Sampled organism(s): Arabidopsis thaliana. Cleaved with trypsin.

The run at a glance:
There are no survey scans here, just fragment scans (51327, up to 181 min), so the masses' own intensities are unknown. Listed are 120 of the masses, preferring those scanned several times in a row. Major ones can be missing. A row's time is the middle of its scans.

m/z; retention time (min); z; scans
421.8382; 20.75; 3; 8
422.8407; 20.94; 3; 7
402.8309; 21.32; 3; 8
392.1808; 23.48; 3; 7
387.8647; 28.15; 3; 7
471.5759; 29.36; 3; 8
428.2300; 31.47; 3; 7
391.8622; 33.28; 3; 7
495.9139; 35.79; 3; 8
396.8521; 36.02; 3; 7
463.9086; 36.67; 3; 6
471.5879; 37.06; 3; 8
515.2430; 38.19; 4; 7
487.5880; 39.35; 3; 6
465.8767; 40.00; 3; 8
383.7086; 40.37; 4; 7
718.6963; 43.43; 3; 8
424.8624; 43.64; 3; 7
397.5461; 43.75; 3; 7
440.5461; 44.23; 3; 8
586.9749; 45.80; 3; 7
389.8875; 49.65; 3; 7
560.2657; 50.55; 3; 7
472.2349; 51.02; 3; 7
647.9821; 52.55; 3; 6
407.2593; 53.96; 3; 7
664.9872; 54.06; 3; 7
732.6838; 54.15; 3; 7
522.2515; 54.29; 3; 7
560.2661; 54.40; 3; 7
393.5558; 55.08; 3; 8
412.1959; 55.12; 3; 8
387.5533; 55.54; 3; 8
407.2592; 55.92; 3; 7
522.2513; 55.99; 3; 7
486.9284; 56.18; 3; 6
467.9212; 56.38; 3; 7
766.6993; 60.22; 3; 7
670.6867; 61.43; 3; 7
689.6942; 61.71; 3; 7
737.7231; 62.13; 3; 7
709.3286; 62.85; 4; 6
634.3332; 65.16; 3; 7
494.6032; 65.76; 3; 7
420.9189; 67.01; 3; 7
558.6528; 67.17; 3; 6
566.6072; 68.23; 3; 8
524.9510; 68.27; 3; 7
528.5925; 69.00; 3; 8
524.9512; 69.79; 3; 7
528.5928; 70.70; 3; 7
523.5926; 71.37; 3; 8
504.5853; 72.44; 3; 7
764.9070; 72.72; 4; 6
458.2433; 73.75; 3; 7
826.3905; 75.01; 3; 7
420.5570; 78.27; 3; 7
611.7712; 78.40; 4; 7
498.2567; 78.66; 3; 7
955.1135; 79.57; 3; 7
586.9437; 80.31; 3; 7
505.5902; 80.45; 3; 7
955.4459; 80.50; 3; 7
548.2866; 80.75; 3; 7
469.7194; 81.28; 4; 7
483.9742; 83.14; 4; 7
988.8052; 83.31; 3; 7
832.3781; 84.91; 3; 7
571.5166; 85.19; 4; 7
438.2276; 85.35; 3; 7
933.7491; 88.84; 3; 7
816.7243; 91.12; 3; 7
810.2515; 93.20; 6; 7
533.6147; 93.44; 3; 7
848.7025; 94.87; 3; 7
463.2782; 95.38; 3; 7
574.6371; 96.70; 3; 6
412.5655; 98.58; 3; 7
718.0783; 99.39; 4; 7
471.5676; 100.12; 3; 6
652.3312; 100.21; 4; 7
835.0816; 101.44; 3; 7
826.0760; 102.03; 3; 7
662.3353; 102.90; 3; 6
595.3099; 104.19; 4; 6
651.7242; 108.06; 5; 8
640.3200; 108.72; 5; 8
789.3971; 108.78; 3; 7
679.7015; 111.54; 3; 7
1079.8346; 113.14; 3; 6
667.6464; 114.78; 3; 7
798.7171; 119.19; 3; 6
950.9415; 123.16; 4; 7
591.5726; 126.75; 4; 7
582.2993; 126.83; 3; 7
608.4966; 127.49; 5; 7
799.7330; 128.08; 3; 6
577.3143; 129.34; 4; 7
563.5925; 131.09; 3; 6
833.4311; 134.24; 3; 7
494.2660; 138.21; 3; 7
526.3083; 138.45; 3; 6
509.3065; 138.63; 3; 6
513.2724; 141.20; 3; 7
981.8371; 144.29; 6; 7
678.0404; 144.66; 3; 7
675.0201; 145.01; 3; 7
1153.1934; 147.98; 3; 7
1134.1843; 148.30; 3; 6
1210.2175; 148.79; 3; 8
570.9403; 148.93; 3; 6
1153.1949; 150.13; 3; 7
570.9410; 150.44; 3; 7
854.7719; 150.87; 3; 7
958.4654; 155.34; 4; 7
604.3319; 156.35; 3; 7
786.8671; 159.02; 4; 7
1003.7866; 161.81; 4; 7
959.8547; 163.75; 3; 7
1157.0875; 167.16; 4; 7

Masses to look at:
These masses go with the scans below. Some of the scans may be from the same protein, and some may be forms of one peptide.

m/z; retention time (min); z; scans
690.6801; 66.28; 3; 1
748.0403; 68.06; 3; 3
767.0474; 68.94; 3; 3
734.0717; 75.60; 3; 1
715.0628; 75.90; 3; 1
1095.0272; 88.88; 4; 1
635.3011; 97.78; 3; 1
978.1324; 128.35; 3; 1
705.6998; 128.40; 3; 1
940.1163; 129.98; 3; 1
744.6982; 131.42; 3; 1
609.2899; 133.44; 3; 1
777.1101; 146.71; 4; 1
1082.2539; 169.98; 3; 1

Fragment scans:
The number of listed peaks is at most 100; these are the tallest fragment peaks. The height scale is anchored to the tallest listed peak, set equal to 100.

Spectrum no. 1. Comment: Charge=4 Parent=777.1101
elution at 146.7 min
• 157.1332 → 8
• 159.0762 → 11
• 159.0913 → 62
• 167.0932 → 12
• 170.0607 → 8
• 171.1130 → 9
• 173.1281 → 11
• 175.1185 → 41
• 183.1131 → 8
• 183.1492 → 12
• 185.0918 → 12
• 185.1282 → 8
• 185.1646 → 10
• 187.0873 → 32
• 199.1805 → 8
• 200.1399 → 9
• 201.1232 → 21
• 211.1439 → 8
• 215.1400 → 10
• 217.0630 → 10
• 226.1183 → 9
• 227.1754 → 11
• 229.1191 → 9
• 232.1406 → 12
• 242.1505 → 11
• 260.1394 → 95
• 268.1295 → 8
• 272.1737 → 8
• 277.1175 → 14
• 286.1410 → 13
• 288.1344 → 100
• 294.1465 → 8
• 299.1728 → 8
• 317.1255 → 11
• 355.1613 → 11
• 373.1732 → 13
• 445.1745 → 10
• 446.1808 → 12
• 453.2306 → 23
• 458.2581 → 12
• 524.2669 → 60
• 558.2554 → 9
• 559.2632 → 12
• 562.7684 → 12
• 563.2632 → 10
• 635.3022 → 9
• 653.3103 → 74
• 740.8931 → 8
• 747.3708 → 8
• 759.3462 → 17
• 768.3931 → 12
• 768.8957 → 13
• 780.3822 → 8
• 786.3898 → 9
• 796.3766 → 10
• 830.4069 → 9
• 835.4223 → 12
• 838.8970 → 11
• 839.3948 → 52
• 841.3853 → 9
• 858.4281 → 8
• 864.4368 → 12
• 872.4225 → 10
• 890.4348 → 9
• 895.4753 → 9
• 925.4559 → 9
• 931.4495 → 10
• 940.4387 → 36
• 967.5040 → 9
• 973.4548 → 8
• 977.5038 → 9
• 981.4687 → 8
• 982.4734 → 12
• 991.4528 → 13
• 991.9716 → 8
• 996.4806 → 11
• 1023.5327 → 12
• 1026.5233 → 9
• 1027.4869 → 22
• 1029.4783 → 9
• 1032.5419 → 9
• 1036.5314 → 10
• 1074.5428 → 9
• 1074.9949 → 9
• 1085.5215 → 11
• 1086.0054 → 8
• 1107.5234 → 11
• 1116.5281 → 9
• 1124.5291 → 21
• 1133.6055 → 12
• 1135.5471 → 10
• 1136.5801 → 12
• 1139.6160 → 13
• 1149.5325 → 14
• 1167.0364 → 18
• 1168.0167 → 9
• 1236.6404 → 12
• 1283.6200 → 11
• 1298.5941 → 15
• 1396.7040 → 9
Hits:
1. TWLGDSIYSSFHHYLSSPSTWEAFMR, 90%
Peak annotations:
ion	m/z
immonium W	159.0913
int LG	171.1130
int SI-CO	173.1281
y1	175.1185
int SI-H2O	183.1131
int SP	185.0918
int SI	201.1232
a2	260.1394
int LGD	286.1410
b2	288.1344
int LGDS	373.1732
y3	453.2306
y4	524.2669
y9^2+	562.7684
y5-H2O	635.3022
y5	653.3103
b14-H2O^2+	838.8970
y6	839.3948
y7	940.4387
b17-H2O^2+	982.4734
b17^2+	991.4528
y8	1027.4869
y9	1124.5291
y19^2+	1167.0364
y11	1298.5941

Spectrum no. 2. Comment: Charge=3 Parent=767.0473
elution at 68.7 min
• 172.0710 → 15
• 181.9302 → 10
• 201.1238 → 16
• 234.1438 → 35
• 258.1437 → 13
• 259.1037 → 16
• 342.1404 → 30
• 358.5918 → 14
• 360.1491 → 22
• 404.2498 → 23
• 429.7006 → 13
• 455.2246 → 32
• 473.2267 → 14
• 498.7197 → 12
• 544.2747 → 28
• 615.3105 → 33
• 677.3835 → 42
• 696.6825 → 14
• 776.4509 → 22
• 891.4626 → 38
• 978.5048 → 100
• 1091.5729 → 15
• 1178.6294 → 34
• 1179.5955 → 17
Hits:
1. (+57.02)-SNTIAASSSSSASISDVSSVAVSK, 70%
Peak annotations:
ion	m/z
int SI	201.1238
y2	234.1438
int SVA	258.1437
b2	259.1037
b3-H2O	342.1404
b3	360.1491
y4	404.2498
b4-H2O	455.2246
b4	473.2267
b5	544.2747
b6	615.3105
y7	677.3835
y8	776.4509
y9	891.4626
y10	978.5048
y11	1091.5729
y12	1178.6294

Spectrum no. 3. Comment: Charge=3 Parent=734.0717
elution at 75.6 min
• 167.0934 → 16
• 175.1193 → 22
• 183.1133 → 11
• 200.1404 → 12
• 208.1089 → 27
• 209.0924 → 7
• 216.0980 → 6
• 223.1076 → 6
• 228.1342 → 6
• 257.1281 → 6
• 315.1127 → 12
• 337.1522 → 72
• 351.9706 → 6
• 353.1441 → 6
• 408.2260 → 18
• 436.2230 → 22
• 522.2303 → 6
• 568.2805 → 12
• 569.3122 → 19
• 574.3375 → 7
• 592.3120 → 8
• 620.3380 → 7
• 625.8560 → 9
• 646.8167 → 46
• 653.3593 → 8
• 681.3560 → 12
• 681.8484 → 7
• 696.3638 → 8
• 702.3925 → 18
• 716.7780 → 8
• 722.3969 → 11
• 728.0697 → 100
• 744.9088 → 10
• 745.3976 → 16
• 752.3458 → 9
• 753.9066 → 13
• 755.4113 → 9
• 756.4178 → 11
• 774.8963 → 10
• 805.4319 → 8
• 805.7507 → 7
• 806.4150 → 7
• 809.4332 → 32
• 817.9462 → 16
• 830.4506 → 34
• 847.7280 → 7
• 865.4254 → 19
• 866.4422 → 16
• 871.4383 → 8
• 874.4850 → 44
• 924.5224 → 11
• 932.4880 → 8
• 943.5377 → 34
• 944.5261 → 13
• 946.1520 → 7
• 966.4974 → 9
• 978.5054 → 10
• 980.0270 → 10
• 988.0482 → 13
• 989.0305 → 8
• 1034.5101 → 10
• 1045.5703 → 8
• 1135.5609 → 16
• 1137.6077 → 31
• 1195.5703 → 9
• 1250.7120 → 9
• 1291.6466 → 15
Hits:
1. QPQVLQQQLH(+57.02)LQQQASLR, 90%
Peak annotations:
ion	m/z
y1	175.1193
int QV-CO	200.1404
b2-H2O	208.1089
b2-NH3	209.0924
int QV	228.1342
b3-NH3	337.1522
b4-NH3	436.2230
y9^2+	569.3122
y5	574.3375
b10-H2O^2+	620.3380
y10^2+	625.8560
y6	702.3925
parent-H2O^3+	728.0697
y12-H2O^2+	744.9088
y12-NH3^2+	745.3976
y12^2+	753.9066
b7-NH3	805.4319
y13-NH3^2+	809.4332
y13^2+	817.9462
y7	830.4506
y14^2+	874.4850
b8-H2O	932.4880
y8	943.5377
y16^2+	988.0482
b9-H2O	1045.5703
y9	1137.6077
y10	1250.7120

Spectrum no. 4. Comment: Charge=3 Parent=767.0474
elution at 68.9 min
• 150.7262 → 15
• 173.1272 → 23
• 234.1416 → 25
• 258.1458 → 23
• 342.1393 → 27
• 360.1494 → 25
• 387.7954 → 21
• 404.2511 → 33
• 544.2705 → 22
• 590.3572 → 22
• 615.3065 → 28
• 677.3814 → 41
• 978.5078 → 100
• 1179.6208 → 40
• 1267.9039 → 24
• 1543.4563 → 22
Hits:
1. (+57.02)-SNTIAASSSSSASISDVSSVAVSK, 40%
Peak annotations:
ion	m/z
y2	234.1416
int SVA	258.1458
b3-H2O	342.1393
b3	360.1494
y4	404.2511
b5	544.2705
y6	590.3572
b6	615.3065
y7	677.3814
y10	978.5078

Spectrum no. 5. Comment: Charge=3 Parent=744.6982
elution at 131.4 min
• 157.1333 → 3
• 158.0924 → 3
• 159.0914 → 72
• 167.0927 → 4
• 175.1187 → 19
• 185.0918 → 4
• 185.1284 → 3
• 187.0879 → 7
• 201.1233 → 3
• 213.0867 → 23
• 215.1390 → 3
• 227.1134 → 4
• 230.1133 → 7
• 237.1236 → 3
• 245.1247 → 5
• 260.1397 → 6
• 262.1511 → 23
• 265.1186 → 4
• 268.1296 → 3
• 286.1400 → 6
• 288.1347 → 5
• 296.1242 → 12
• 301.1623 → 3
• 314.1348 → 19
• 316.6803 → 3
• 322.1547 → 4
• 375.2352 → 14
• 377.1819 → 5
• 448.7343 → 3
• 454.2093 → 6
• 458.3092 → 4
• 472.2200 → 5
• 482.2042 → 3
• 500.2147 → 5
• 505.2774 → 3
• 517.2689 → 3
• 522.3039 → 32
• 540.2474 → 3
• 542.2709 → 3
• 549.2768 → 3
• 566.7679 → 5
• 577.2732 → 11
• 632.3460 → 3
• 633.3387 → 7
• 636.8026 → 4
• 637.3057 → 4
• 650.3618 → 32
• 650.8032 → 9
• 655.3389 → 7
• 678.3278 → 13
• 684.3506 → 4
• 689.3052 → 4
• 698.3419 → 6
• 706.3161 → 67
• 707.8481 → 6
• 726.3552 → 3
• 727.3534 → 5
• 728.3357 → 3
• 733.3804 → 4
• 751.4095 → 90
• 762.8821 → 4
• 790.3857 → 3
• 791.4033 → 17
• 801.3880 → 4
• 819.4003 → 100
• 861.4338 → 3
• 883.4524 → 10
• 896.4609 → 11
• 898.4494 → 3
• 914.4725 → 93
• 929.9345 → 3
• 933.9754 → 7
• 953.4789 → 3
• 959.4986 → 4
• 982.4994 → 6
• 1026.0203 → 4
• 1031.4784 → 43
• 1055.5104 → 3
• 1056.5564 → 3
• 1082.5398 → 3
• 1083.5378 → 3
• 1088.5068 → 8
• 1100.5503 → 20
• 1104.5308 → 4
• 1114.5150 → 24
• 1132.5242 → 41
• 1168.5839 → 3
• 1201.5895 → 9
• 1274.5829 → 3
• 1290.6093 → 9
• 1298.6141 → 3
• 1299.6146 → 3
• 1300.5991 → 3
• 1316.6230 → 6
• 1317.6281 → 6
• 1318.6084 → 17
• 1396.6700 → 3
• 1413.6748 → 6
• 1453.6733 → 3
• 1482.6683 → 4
Hits:
1. (+57.02)-SRFEELPDTWYTQFISR, 45%
2. SRFE(+57.02)ELPDTWYTQFISR, 20%
Peak annotations, assuming the first:
ion	m/z
y1-NH3	158.0924
immonium W	159.0914
y1	175.1187
int PD-CO	185.0918
int IS	201.1233
int PD	213.0867
int TQ	230.1133
int YT-CO	237.1236
y2-NH3	245.1247
int TW-CO	260.1397
y2	262.1511
int YT	265.1186
int TW	288.1347
int PDT-H2O	296.1242
b2	301.1623
int PDT	314.1348
y5-H2O^2+	316.6803
y3	375.2352
int TQF	377.1819
y7-H2O^2+	448.7343
int PDTW	500.2147
y4-NH3	505.2774
y4	522.3039
int YTQF	540.2474
y8-NH3^2+	542.2709
a4	549.2768
b9^2+	566.7679
b4	577.2732
y5-H2O	632.3460
y5-NH3	633.3387
y5	650.3618
b10-H2O^2+	650.8032
y11-H2O^2+	698.3419
b5	706.3161
y6	751.4095
a6	791.4033
b6-H2O	801.3880
b6	819.4003
y7-H2O	896.4609
b7-H2O	898.4494
y7	914.4725
b8	1031.4784
y8-H2O	1082.5398
y8-H2O M+1	1083.5378
y8	1100.5503
a9	1104.5308
b9-H2O	1114.5150
b9	1132.5242
y9	1201.5895
a10	1290.6093
y10-H2O	1298.6141
y10-H2O M+1	1299.6146
b10-H2O	1300.5991
y10	1316.6230
y10 M+1	1317.6281
b10	1318.6084
y11	1413.6748

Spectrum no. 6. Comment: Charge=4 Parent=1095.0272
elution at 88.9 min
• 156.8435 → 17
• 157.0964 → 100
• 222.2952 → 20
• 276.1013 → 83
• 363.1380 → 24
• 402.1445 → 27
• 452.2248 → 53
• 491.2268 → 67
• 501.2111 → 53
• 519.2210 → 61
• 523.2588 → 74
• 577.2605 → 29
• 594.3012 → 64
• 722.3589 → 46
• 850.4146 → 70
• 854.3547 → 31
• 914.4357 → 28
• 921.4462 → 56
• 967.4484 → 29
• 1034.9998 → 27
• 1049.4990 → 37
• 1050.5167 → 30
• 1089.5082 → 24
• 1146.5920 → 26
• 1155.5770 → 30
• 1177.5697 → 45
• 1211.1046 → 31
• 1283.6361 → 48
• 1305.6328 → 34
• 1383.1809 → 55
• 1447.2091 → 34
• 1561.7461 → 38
Hits:
1. (+43.01)-TMSGVPTNTYYNLQAQQQLQLQHQQQQQQAQQAAGGYR, 30%
Peak annotations:
ion	m/z
int GV	157.0964
b2	276.1013
b3	363.1380
b4-H2O	402.1445
y4	452.2248
a5	491.2268
b5-H2O	501.2111
b5	519.2210
y5	523.2588
int PTNTY	577.2605
y6	594.3012
y7	722.3589
y8	850.4146
y9	921.4462
y10	1049.4990
y11	1177.5697
y12	1305.6328
y14	1561.7461

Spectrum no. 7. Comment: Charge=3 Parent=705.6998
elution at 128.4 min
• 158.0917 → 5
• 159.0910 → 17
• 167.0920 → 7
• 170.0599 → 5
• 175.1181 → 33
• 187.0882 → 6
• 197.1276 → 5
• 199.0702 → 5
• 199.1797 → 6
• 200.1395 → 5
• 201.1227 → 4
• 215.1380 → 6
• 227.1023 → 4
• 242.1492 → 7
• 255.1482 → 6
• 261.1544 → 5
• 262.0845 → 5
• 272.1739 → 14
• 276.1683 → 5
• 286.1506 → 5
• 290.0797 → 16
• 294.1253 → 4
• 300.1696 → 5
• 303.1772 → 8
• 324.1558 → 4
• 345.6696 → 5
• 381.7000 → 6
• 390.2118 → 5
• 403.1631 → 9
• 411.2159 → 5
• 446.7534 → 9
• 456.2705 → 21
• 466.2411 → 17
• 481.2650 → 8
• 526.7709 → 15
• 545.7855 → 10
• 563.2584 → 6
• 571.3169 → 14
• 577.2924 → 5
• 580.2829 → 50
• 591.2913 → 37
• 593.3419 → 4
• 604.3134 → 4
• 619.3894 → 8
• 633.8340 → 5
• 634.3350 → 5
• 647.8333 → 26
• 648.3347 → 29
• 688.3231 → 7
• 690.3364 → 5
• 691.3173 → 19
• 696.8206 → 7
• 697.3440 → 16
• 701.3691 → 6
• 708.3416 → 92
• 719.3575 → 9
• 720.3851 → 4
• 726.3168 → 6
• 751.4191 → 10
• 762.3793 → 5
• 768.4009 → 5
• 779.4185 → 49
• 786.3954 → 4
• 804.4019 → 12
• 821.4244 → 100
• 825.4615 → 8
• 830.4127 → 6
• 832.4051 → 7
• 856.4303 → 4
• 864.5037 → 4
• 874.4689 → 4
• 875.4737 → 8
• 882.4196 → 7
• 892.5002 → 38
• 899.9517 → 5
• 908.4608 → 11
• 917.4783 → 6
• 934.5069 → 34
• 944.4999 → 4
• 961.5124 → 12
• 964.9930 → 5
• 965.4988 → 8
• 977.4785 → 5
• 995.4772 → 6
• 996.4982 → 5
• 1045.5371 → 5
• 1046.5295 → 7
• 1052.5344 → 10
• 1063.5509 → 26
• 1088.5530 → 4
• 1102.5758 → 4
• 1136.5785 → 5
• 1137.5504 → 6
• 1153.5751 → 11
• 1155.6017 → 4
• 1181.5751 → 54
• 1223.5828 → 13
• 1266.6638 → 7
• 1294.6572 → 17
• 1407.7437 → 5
Hits:
1. WLRPPEIC(+57.02)EILQNYQR, 99%
Peak annotations:
ion	m/z
y1-NH3	158.0917
immonium W	159.0910
y1	175.1181
int PE	227.1023
int LQ	242.1492
int C(+57.02)E-CO	262.0845
a2	272.1739
y2-NH3	286.1506
int C(+57.02)E	290.0797
b2	300.1696
y2	303.1772
int PPE	324.1558
b6-NH3^2+	381.7000
b6^2+	390.2118
int EIC(+57.02)	403.1631
y6^2+	411.2159
b7^2+	446.7534
b3	456.2705
y3	466.2411
b8^2+	526.7709
y4-NH3	563.2584
y4	580.2829
b9^2+	591.2913
b10^2+	647.8333
b10^2+ M+1	648.3347
y5-NH3	691.3173
y5	708.3416
a6	751.4191
b12^2+	768.4009
b6	779.4185
y6-NH3	804.4019
y6	821.4244
y13^2+	830.4127
a7	864.5037
b7-NH3	875.4737
b7	892.5002
y14-NH3^2+	899.9517
y14^2+	908.4608
y7-NH3	917.4783
y7	934.5069
y8-H2O	1045.5371
y8-NH3	1046.5295
b8	1052.5344
y8	1063.5509
a9	1153.5751
b9	1181.5751
y9	1223.5828
a10	1266.6638
b10	1294.6572
b11	1407.7437

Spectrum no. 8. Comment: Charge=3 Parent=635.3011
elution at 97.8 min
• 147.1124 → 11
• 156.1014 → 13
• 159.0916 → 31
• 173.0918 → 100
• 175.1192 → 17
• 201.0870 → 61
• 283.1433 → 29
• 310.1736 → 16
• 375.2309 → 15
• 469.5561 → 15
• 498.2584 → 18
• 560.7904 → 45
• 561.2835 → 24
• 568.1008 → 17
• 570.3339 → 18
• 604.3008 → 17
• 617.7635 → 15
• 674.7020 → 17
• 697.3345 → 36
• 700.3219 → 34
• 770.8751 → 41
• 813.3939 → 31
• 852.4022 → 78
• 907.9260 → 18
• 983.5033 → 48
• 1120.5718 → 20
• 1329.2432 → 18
Hits:
1. AEYFWSHGLISDSTYK, 99%
Peak annotations:
ion	m/z
y1	147.1124
immonium W	159.0916
a2	173.0918
b2	201.0870
y2	310.1736
y4	498.2584
y10^2+	560.7904
y11^2+	604.3008
y12^2+	697.3345
y6	700.3219
y13^2+	770.8751
y7	813.3939
y14^2+	852.4022
y15-H2O^2+	907.9260
y9	983.5033
y10	1120.5718

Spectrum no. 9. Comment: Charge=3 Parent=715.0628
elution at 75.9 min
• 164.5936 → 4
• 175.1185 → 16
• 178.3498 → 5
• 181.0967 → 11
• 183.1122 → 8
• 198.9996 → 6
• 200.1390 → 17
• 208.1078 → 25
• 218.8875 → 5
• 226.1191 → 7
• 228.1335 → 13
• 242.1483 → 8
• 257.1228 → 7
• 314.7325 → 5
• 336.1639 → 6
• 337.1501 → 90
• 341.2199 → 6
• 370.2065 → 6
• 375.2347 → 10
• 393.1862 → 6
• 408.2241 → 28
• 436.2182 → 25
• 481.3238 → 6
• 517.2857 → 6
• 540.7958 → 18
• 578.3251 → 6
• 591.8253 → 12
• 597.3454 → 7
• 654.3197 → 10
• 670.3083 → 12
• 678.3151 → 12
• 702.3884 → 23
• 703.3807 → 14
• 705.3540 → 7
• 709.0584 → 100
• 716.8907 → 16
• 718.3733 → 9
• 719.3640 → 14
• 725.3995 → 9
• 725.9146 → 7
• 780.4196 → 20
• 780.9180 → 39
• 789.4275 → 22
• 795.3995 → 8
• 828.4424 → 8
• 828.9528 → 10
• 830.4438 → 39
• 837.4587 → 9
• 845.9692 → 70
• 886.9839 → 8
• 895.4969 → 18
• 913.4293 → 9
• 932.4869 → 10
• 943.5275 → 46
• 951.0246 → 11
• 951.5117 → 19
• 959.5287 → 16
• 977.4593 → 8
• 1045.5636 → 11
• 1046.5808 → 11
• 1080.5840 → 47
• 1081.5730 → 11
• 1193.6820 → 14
Against scan 3, the neutral mass is about 57.03 Da lighter. Recurring here: scan 3's y1, y6, y7 and y8. Shifted by that mass, divided by the ion's charge: scan 3's y9 to 1080.5840, y9^2+ to 540.7958, y10 to 1193.6820, y10^2+ to 597.3454, y12^2+ to 725.3995.
Hits:
1. QPQVLQQQLHLQQQASLR, 99%
Peak annotations:
ion	m/z
y1	175.1185
int QV-CO	200.1390
b2-H2O	208.1078
b2	226.1191
int QV	228.1335
int LQ	242.1483
int QQ	257.1228
b3-H2O	336.1639
b3-NH3	337.1501
int QVL	341.2199
int LQQ	370.2065
y3	375.2347
b4-NH3	436.2182
y9^2+	540.7958
b10-H2O^2+	591.8253
y10^2+	597.3454
y6	702.3884
parent-H2O^3+	709.0584
y12-NH3^2+	716.8907
y12^2+	725.3995
y13-H2O^2+	780.4196
y13-NH3^2+	780.9180
y13^2+	789.4275
y7	830.4438
y14-NH3^2+	837.4587
y14^2+	845.9692
y15-NH3^2+	886.9839
y15^2+	895.4969
b8-H2O	932.4869
y8	943.5275
y16-NH3^2+	951.0246
y16^2+	959.5287
b9-H2O	1045.5636
y9	1080.5840
y10	1193.6820

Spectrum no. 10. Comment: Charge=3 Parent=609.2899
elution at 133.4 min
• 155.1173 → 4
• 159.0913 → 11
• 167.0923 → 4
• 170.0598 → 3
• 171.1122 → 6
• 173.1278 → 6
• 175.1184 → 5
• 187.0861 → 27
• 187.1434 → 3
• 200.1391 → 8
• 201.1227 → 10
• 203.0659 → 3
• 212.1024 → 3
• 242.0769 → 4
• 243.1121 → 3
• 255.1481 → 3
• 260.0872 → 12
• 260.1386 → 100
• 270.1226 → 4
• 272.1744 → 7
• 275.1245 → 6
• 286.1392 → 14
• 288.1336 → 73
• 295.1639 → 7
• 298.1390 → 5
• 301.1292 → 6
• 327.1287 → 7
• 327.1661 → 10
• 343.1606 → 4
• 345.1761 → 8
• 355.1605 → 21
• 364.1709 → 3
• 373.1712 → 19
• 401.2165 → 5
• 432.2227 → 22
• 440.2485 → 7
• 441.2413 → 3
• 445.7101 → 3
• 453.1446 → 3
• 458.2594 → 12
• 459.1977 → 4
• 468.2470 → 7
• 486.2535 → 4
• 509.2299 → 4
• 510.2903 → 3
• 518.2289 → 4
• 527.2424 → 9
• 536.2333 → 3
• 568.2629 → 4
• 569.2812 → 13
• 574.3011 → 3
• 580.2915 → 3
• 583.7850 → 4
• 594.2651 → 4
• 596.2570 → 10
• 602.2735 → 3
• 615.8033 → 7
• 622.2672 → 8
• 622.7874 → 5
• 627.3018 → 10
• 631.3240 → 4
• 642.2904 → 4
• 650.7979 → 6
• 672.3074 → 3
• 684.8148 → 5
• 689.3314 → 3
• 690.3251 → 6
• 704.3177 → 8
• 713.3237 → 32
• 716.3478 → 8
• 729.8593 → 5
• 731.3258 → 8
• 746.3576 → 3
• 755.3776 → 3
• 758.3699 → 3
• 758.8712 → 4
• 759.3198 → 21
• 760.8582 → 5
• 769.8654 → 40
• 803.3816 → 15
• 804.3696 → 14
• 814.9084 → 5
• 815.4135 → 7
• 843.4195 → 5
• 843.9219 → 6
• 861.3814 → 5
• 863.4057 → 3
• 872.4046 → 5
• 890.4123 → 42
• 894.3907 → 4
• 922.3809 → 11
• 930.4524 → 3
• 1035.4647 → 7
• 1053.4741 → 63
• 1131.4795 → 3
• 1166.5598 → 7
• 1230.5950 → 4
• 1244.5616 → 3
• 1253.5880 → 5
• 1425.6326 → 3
Hits:
1. TWLGDSIYSSFHHYL, 99%
Peak annotations:
ion	m/z
immonium W	159.0913
int LG	171.1122
int SI-CO	173.1278
int SI	201.1227
int DS	203.0659
int GDS-H2O	242.0769
int GDS	260.0872
a2	260.1386
b2-H2O	270.1226
int HH	275.1245
int LGD	286.1392
b2	288.1336
y2	295.1639
int HY	301.1292
int LGDS	373.1712
b3	401.2165
y3	432.2227
y7^2+	445.7101
int SSFH	459.1977
y8^2+	527.2424
y4	569.2812
y9^2+	583.7850
y10^2+	627.3018
b6-H2O	642.2904
y11^2+	684.8148
y12-H2O^2+	704.3177
y12^2+	713.3237
y5	716.3478
b7-H2O	755.3776
y13-H2O^2+	760.8582
y13^2+	769.8654
y6	803.3816
y7-H2O	872.4046
y7	890.4123
y8-H2O	1035.4647
y8	1053.4741
y9	1166.5598
y10	1253.5880
y12	1425.6326

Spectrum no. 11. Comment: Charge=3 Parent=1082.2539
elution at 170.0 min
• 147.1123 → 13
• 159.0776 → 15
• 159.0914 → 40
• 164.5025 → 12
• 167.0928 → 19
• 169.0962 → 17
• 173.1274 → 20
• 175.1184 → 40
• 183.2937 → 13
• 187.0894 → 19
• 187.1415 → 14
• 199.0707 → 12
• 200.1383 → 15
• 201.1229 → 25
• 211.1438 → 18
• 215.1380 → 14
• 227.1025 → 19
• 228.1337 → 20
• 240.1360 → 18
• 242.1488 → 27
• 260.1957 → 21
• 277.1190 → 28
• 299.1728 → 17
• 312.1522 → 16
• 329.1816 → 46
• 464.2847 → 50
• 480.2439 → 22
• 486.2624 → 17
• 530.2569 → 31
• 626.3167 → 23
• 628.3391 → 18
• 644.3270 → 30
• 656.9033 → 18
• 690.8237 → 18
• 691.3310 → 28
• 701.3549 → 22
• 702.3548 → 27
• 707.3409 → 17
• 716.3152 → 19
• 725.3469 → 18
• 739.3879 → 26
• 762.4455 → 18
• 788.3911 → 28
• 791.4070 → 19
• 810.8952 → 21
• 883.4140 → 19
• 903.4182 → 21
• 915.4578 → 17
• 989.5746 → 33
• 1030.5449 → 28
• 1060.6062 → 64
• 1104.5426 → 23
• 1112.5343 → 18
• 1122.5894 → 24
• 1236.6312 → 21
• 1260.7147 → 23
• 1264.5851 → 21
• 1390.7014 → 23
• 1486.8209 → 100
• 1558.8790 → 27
Hits:
1. SLQVESIAEFLSAALQAPESLAVQNAIGFLK, 90%
Peak annotations:
ion	m/z
y1	147.1123
a2	173.1274
b2	201.1229
int AIG	242.1488
y2	260.1957
int AVQ	299.1728
b3-NH3	312.1522
b3	329.1816
y4	464.2847
b6-H2O	626.3167
b6	644.3270
b7-H2O	739.3879
y7	762.4455
y9	989.5746
y10	1060.6062
b10	1104.5426
y12	1260.7147
y14	1486.8209

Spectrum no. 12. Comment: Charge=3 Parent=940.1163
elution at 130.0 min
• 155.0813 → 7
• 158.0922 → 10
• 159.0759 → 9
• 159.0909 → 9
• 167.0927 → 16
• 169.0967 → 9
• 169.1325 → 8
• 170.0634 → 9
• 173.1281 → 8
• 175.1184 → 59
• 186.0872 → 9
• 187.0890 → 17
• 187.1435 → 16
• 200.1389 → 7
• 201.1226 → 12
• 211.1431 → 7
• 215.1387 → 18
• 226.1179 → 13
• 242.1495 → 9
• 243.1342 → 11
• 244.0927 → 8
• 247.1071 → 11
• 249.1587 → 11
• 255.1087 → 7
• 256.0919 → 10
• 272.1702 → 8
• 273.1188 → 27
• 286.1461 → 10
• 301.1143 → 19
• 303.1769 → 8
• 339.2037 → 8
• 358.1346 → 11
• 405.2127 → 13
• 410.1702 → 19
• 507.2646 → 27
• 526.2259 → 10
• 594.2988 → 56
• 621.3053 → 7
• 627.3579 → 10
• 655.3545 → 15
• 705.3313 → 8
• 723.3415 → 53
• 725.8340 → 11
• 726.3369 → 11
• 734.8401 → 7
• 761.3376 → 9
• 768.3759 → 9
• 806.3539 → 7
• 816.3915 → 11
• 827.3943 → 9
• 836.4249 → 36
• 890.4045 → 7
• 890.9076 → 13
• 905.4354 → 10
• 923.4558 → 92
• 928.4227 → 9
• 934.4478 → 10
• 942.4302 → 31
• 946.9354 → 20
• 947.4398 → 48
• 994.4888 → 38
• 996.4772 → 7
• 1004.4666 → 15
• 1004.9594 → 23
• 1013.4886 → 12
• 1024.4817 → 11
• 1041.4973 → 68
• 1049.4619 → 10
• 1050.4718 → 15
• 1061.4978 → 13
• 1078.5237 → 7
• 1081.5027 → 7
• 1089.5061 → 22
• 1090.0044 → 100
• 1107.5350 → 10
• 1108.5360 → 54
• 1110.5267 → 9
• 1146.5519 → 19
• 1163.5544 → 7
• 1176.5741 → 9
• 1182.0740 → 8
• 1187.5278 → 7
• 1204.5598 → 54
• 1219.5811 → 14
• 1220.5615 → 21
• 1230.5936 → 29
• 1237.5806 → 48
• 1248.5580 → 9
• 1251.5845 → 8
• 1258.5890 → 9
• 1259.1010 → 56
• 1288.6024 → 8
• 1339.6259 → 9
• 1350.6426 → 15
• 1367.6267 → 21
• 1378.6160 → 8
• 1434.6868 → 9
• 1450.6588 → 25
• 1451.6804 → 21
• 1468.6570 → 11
Hits:
1. YLQLHGDDVYYTLENASLESGFQR, 99%
Peak annotations:
ion	m/z
y1-NH3	158.0922
int AS	159.0759
int SL-CO	173.1281
y1	175.1184
int NA	186.0872
int TL-CO	187.1435
int SL	201.1226
int TL	215.1387
int LQ	242.1495
int LE	243.1342
int EN	244.0927
a2	249.1587
int NAS-H2O	255.1087
int NAS	273.1188
y2	303.1769
b3	405.2127
y4	507.2646
y5	594.2988
a5	627.3579
b5	655.3545
y6-H2O	705.3313
y6	723.3415
b12-H2O^2+	725.8340
b12-H2O^2+ M+1	726.3369
b12^2+	734.8401
y7	836.4249
y8	923.4558
b8	942.4302
y9	994.4888
y17^2+	996.4772
b9	1041.4973
y10	1108.5360
a10	1176.5741
b10-NH3	1187.5278
b10	1204.5598
y11-NH3	1220.5615
y11	1237.5806
b22^2+	1258.5890
a11	1339.6259
b11	1367.6267
y13-NH3	1434.6868
b12-H2O	1450.6588

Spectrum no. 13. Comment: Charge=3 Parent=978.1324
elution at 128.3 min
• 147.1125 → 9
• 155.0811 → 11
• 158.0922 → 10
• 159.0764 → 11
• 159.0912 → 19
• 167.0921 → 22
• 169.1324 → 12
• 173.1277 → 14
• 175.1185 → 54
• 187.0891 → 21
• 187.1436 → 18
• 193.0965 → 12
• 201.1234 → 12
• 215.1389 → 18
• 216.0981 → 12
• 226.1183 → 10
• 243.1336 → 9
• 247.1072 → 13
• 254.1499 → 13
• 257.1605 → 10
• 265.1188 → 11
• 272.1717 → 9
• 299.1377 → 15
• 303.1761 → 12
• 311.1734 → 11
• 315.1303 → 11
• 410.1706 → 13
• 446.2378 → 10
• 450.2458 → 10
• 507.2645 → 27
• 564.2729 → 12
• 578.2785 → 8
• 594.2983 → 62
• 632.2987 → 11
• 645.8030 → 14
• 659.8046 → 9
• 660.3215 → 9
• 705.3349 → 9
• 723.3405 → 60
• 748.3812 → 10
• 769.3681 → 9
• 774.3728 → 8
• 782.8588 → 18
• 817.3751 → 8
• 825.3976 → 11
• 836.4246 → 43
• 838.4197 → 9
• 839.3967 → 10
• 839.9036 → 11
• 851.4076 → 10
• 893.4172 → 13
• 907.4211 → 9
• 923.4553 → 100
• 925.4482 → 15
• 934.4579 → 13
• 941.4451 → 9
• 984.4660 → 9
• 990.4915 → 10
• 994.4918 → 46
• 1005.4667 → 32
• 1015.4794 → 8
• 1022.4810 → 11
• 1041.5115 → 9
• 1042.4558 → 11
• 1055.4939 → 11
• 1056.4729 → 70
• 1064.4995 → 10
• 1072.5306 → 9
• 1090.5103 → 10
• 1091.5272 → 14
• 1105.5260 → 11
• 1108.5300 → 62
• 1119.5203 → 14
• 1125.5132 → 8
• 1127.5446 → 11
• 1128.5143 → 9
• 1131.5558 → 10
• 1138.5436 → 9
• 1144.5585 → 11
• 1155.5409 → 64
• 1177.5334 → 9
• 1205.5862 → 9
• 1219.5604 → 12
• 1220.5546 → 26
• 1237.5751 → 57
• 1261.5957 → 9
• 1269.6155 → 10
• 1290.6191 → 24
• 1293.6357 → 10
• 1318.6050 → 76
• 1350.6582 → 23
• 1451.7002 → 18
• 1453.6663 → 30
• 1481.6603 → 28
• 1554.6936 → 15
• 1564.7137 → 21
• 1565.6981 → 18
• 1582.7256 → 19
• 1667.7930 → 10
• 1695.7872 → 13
Compared with scan 12, the neutral mass is about 114.05 Da heavier. Recurring here: scan 12's y4, y5, y6, y7, y8, y9, y10 and y11. Shifted by that mass: scan 12's b8 to 1056.4729 (b9 here), b9 to 1155.5409 (b10 here), b10 to 1318.6050 (b11 here), b11 to 1481.6603 (b12 here).
Hits:
1. NYLQLHGDDVYYTLENASLESGFQR, 99%
Peak annotations:
ion	m/z
y1-NH3	158.0922
int AS	159.0764
int SL-CO	173.1277
y1	175.1185
int TL-CO	187.1436
int SL	201.1234
int TL	215.1389
int LE	243.1336
int YT-H2O	247.1072
int YT	265.1188
y2	303.1761
int ENA	315.1303
y3	450.2458
y4	507.2645
b10^2+	578.2785
y5	594.2983
b11^2+	659.8046
y6-H2O	705.3349
y6	723.3405
b13-H2O^2+	782.8588
y7	836.4246
b14-H2O^2+	839.3967
b14-H2O^2+ M+1	839.9036
y8	923.4553
b8	941.4451
y9	994.4918
b17^2+	1005.4667
b9	1056.4729
y10-H2O	1090.5103
b19^2+	1105.5260
y10	1108.5300
a10	1127.5446
b10	1155.5409
y11-H2O	1219.5604
y11-NH3	1220.5546
y11	1237.5751
b11	1318.6050
y12	1350.6582
y13	1451.7002
a12	1453.6663
b12	1481.6603
b13-H2O	1564.7137
b13-NH3	1565.6981
b13	1582.7256
a14	1667.7930
b14	1695.7872

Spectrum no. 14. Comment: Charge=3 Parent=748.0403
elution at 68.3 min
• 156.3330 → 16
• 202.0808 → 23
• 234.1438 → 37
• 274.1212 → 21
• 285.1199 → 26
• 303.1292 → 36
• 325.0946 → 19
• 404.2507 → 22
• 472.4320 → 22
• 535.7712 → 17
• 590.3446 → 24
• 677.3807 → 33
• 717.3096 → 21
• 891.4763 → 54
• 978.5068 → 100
Hits:
1. SNTIAASSSSSASISDVSSVAVSK, 90%
Peak annotations:
ion	m/z
b2	202.0808
y2	234.1438
b3-H2O	285.1199
b3	303.1292
y4	404.2507
y6	590.3446
y7	677.3807
y9	891.4763
y10	978.5068

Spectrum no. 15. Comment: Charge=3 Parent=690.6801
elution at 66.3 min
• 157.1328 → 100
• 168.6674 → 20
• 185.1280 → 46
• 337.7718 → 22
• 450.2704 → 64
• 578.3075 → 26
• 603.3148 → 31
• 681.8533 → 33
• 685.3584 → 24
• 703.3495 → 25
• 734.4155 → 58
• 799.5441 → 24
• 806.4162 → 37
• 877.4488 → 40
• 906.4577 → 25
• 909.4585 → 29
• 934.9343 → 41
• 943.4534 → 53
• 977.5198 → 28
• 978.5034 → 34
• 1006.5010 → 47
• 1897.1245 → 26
Hits:
1. AINAAHVEAESNENGIGFVK, 90%
Peak annotations:
ion	m/z
a2	157.1328
b2	185.1280
y4	450.2704
b6	578.3075
y7	734.4155
b8	806.4162
b9	877.4488
y18-NH3^2+	934.9343
y18^2+	943.4534
y9	977.5198
a10	978.5034
b10	1006.5010

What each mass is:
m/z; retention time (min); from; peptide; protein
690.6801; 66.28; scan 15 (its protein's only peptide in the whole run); AINAAHVEAESNENGIGFVK; PFK7 (rests on one peptide)
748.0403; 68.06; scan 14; SNTIAASSSSSASISDVSSVAVSK; hypothetical protein (A0A7G2FJ62)
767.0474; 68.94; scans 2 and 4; (+57.02)-SNTIAASSSSSASISDVSSVAVSK (uncertain); hypothetical protein (A0A7G2FJ62), if the peptide is right
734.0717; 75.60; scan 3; QPQVLQQQLH(+57.02)LQQQASLR; hypothetical protein (A0A7G2FJ62)
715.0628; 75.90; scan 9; QPQVLQQQLHLQQQASLR; hypothetical protein (A0A7G2FJ62)
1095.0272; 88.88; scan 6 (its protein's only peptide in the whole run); (+43.01)-TMSGVPTNTYYNLQAQQQLQLQHQQQQQQAQQAAGGYR (only a guess); F15D2.28, if the peptide is right (rests on one peptide)
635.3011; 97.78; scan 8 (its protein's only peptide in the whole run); AEYFWSHGLISDSTYK; SCPL45 (rests on one peptide)
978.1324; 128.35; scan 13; NYLQLHGDDVYYTLENASLESGFQR; hypothetical protein (A0A7G2FJ62)
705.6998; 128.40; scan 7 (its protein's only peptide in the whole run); WLRPPEIC(+57.02)EILQNYQR; CAMTA3 (rests on one peptide)
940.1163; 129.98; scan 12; YLQLHGDDVYYTLENASLESGFQR; hypothetical protein (A0A7G2FJ62)
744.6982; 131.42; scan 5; (+57.02)-SRFEELPDTWYTQFISR (only a guess); hypothetical protein (A0A7G2FJ62), if the peptide is right
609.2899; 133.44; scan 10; TWLGDSIYSSFHHYL; hypothetical protein (A0A7G2FJ62)
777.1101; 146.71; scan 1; TWLGDSIYSSFHHYLSSPSTWEAFMR; hypothetical protein (A0A7G2FJ62)
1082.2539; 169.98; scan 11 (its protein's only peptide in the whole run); SLQVESIAEFLSAALQAPESLAVQNAIGFLK; RNA helicase (A0A178UN59) (rests on one peptide)

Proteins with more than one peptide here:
- Scans 1, 3, 9, 10, 12, 13 and 14: 6 peptides of hypothetical protein (AT9943_LOCUS23146, A0A7G2FJ62). These scans cover residues 25-50, 82-105, 109-133 and 430-447 of its 614 residues. Scans 2, 4 and 5 may belong here too.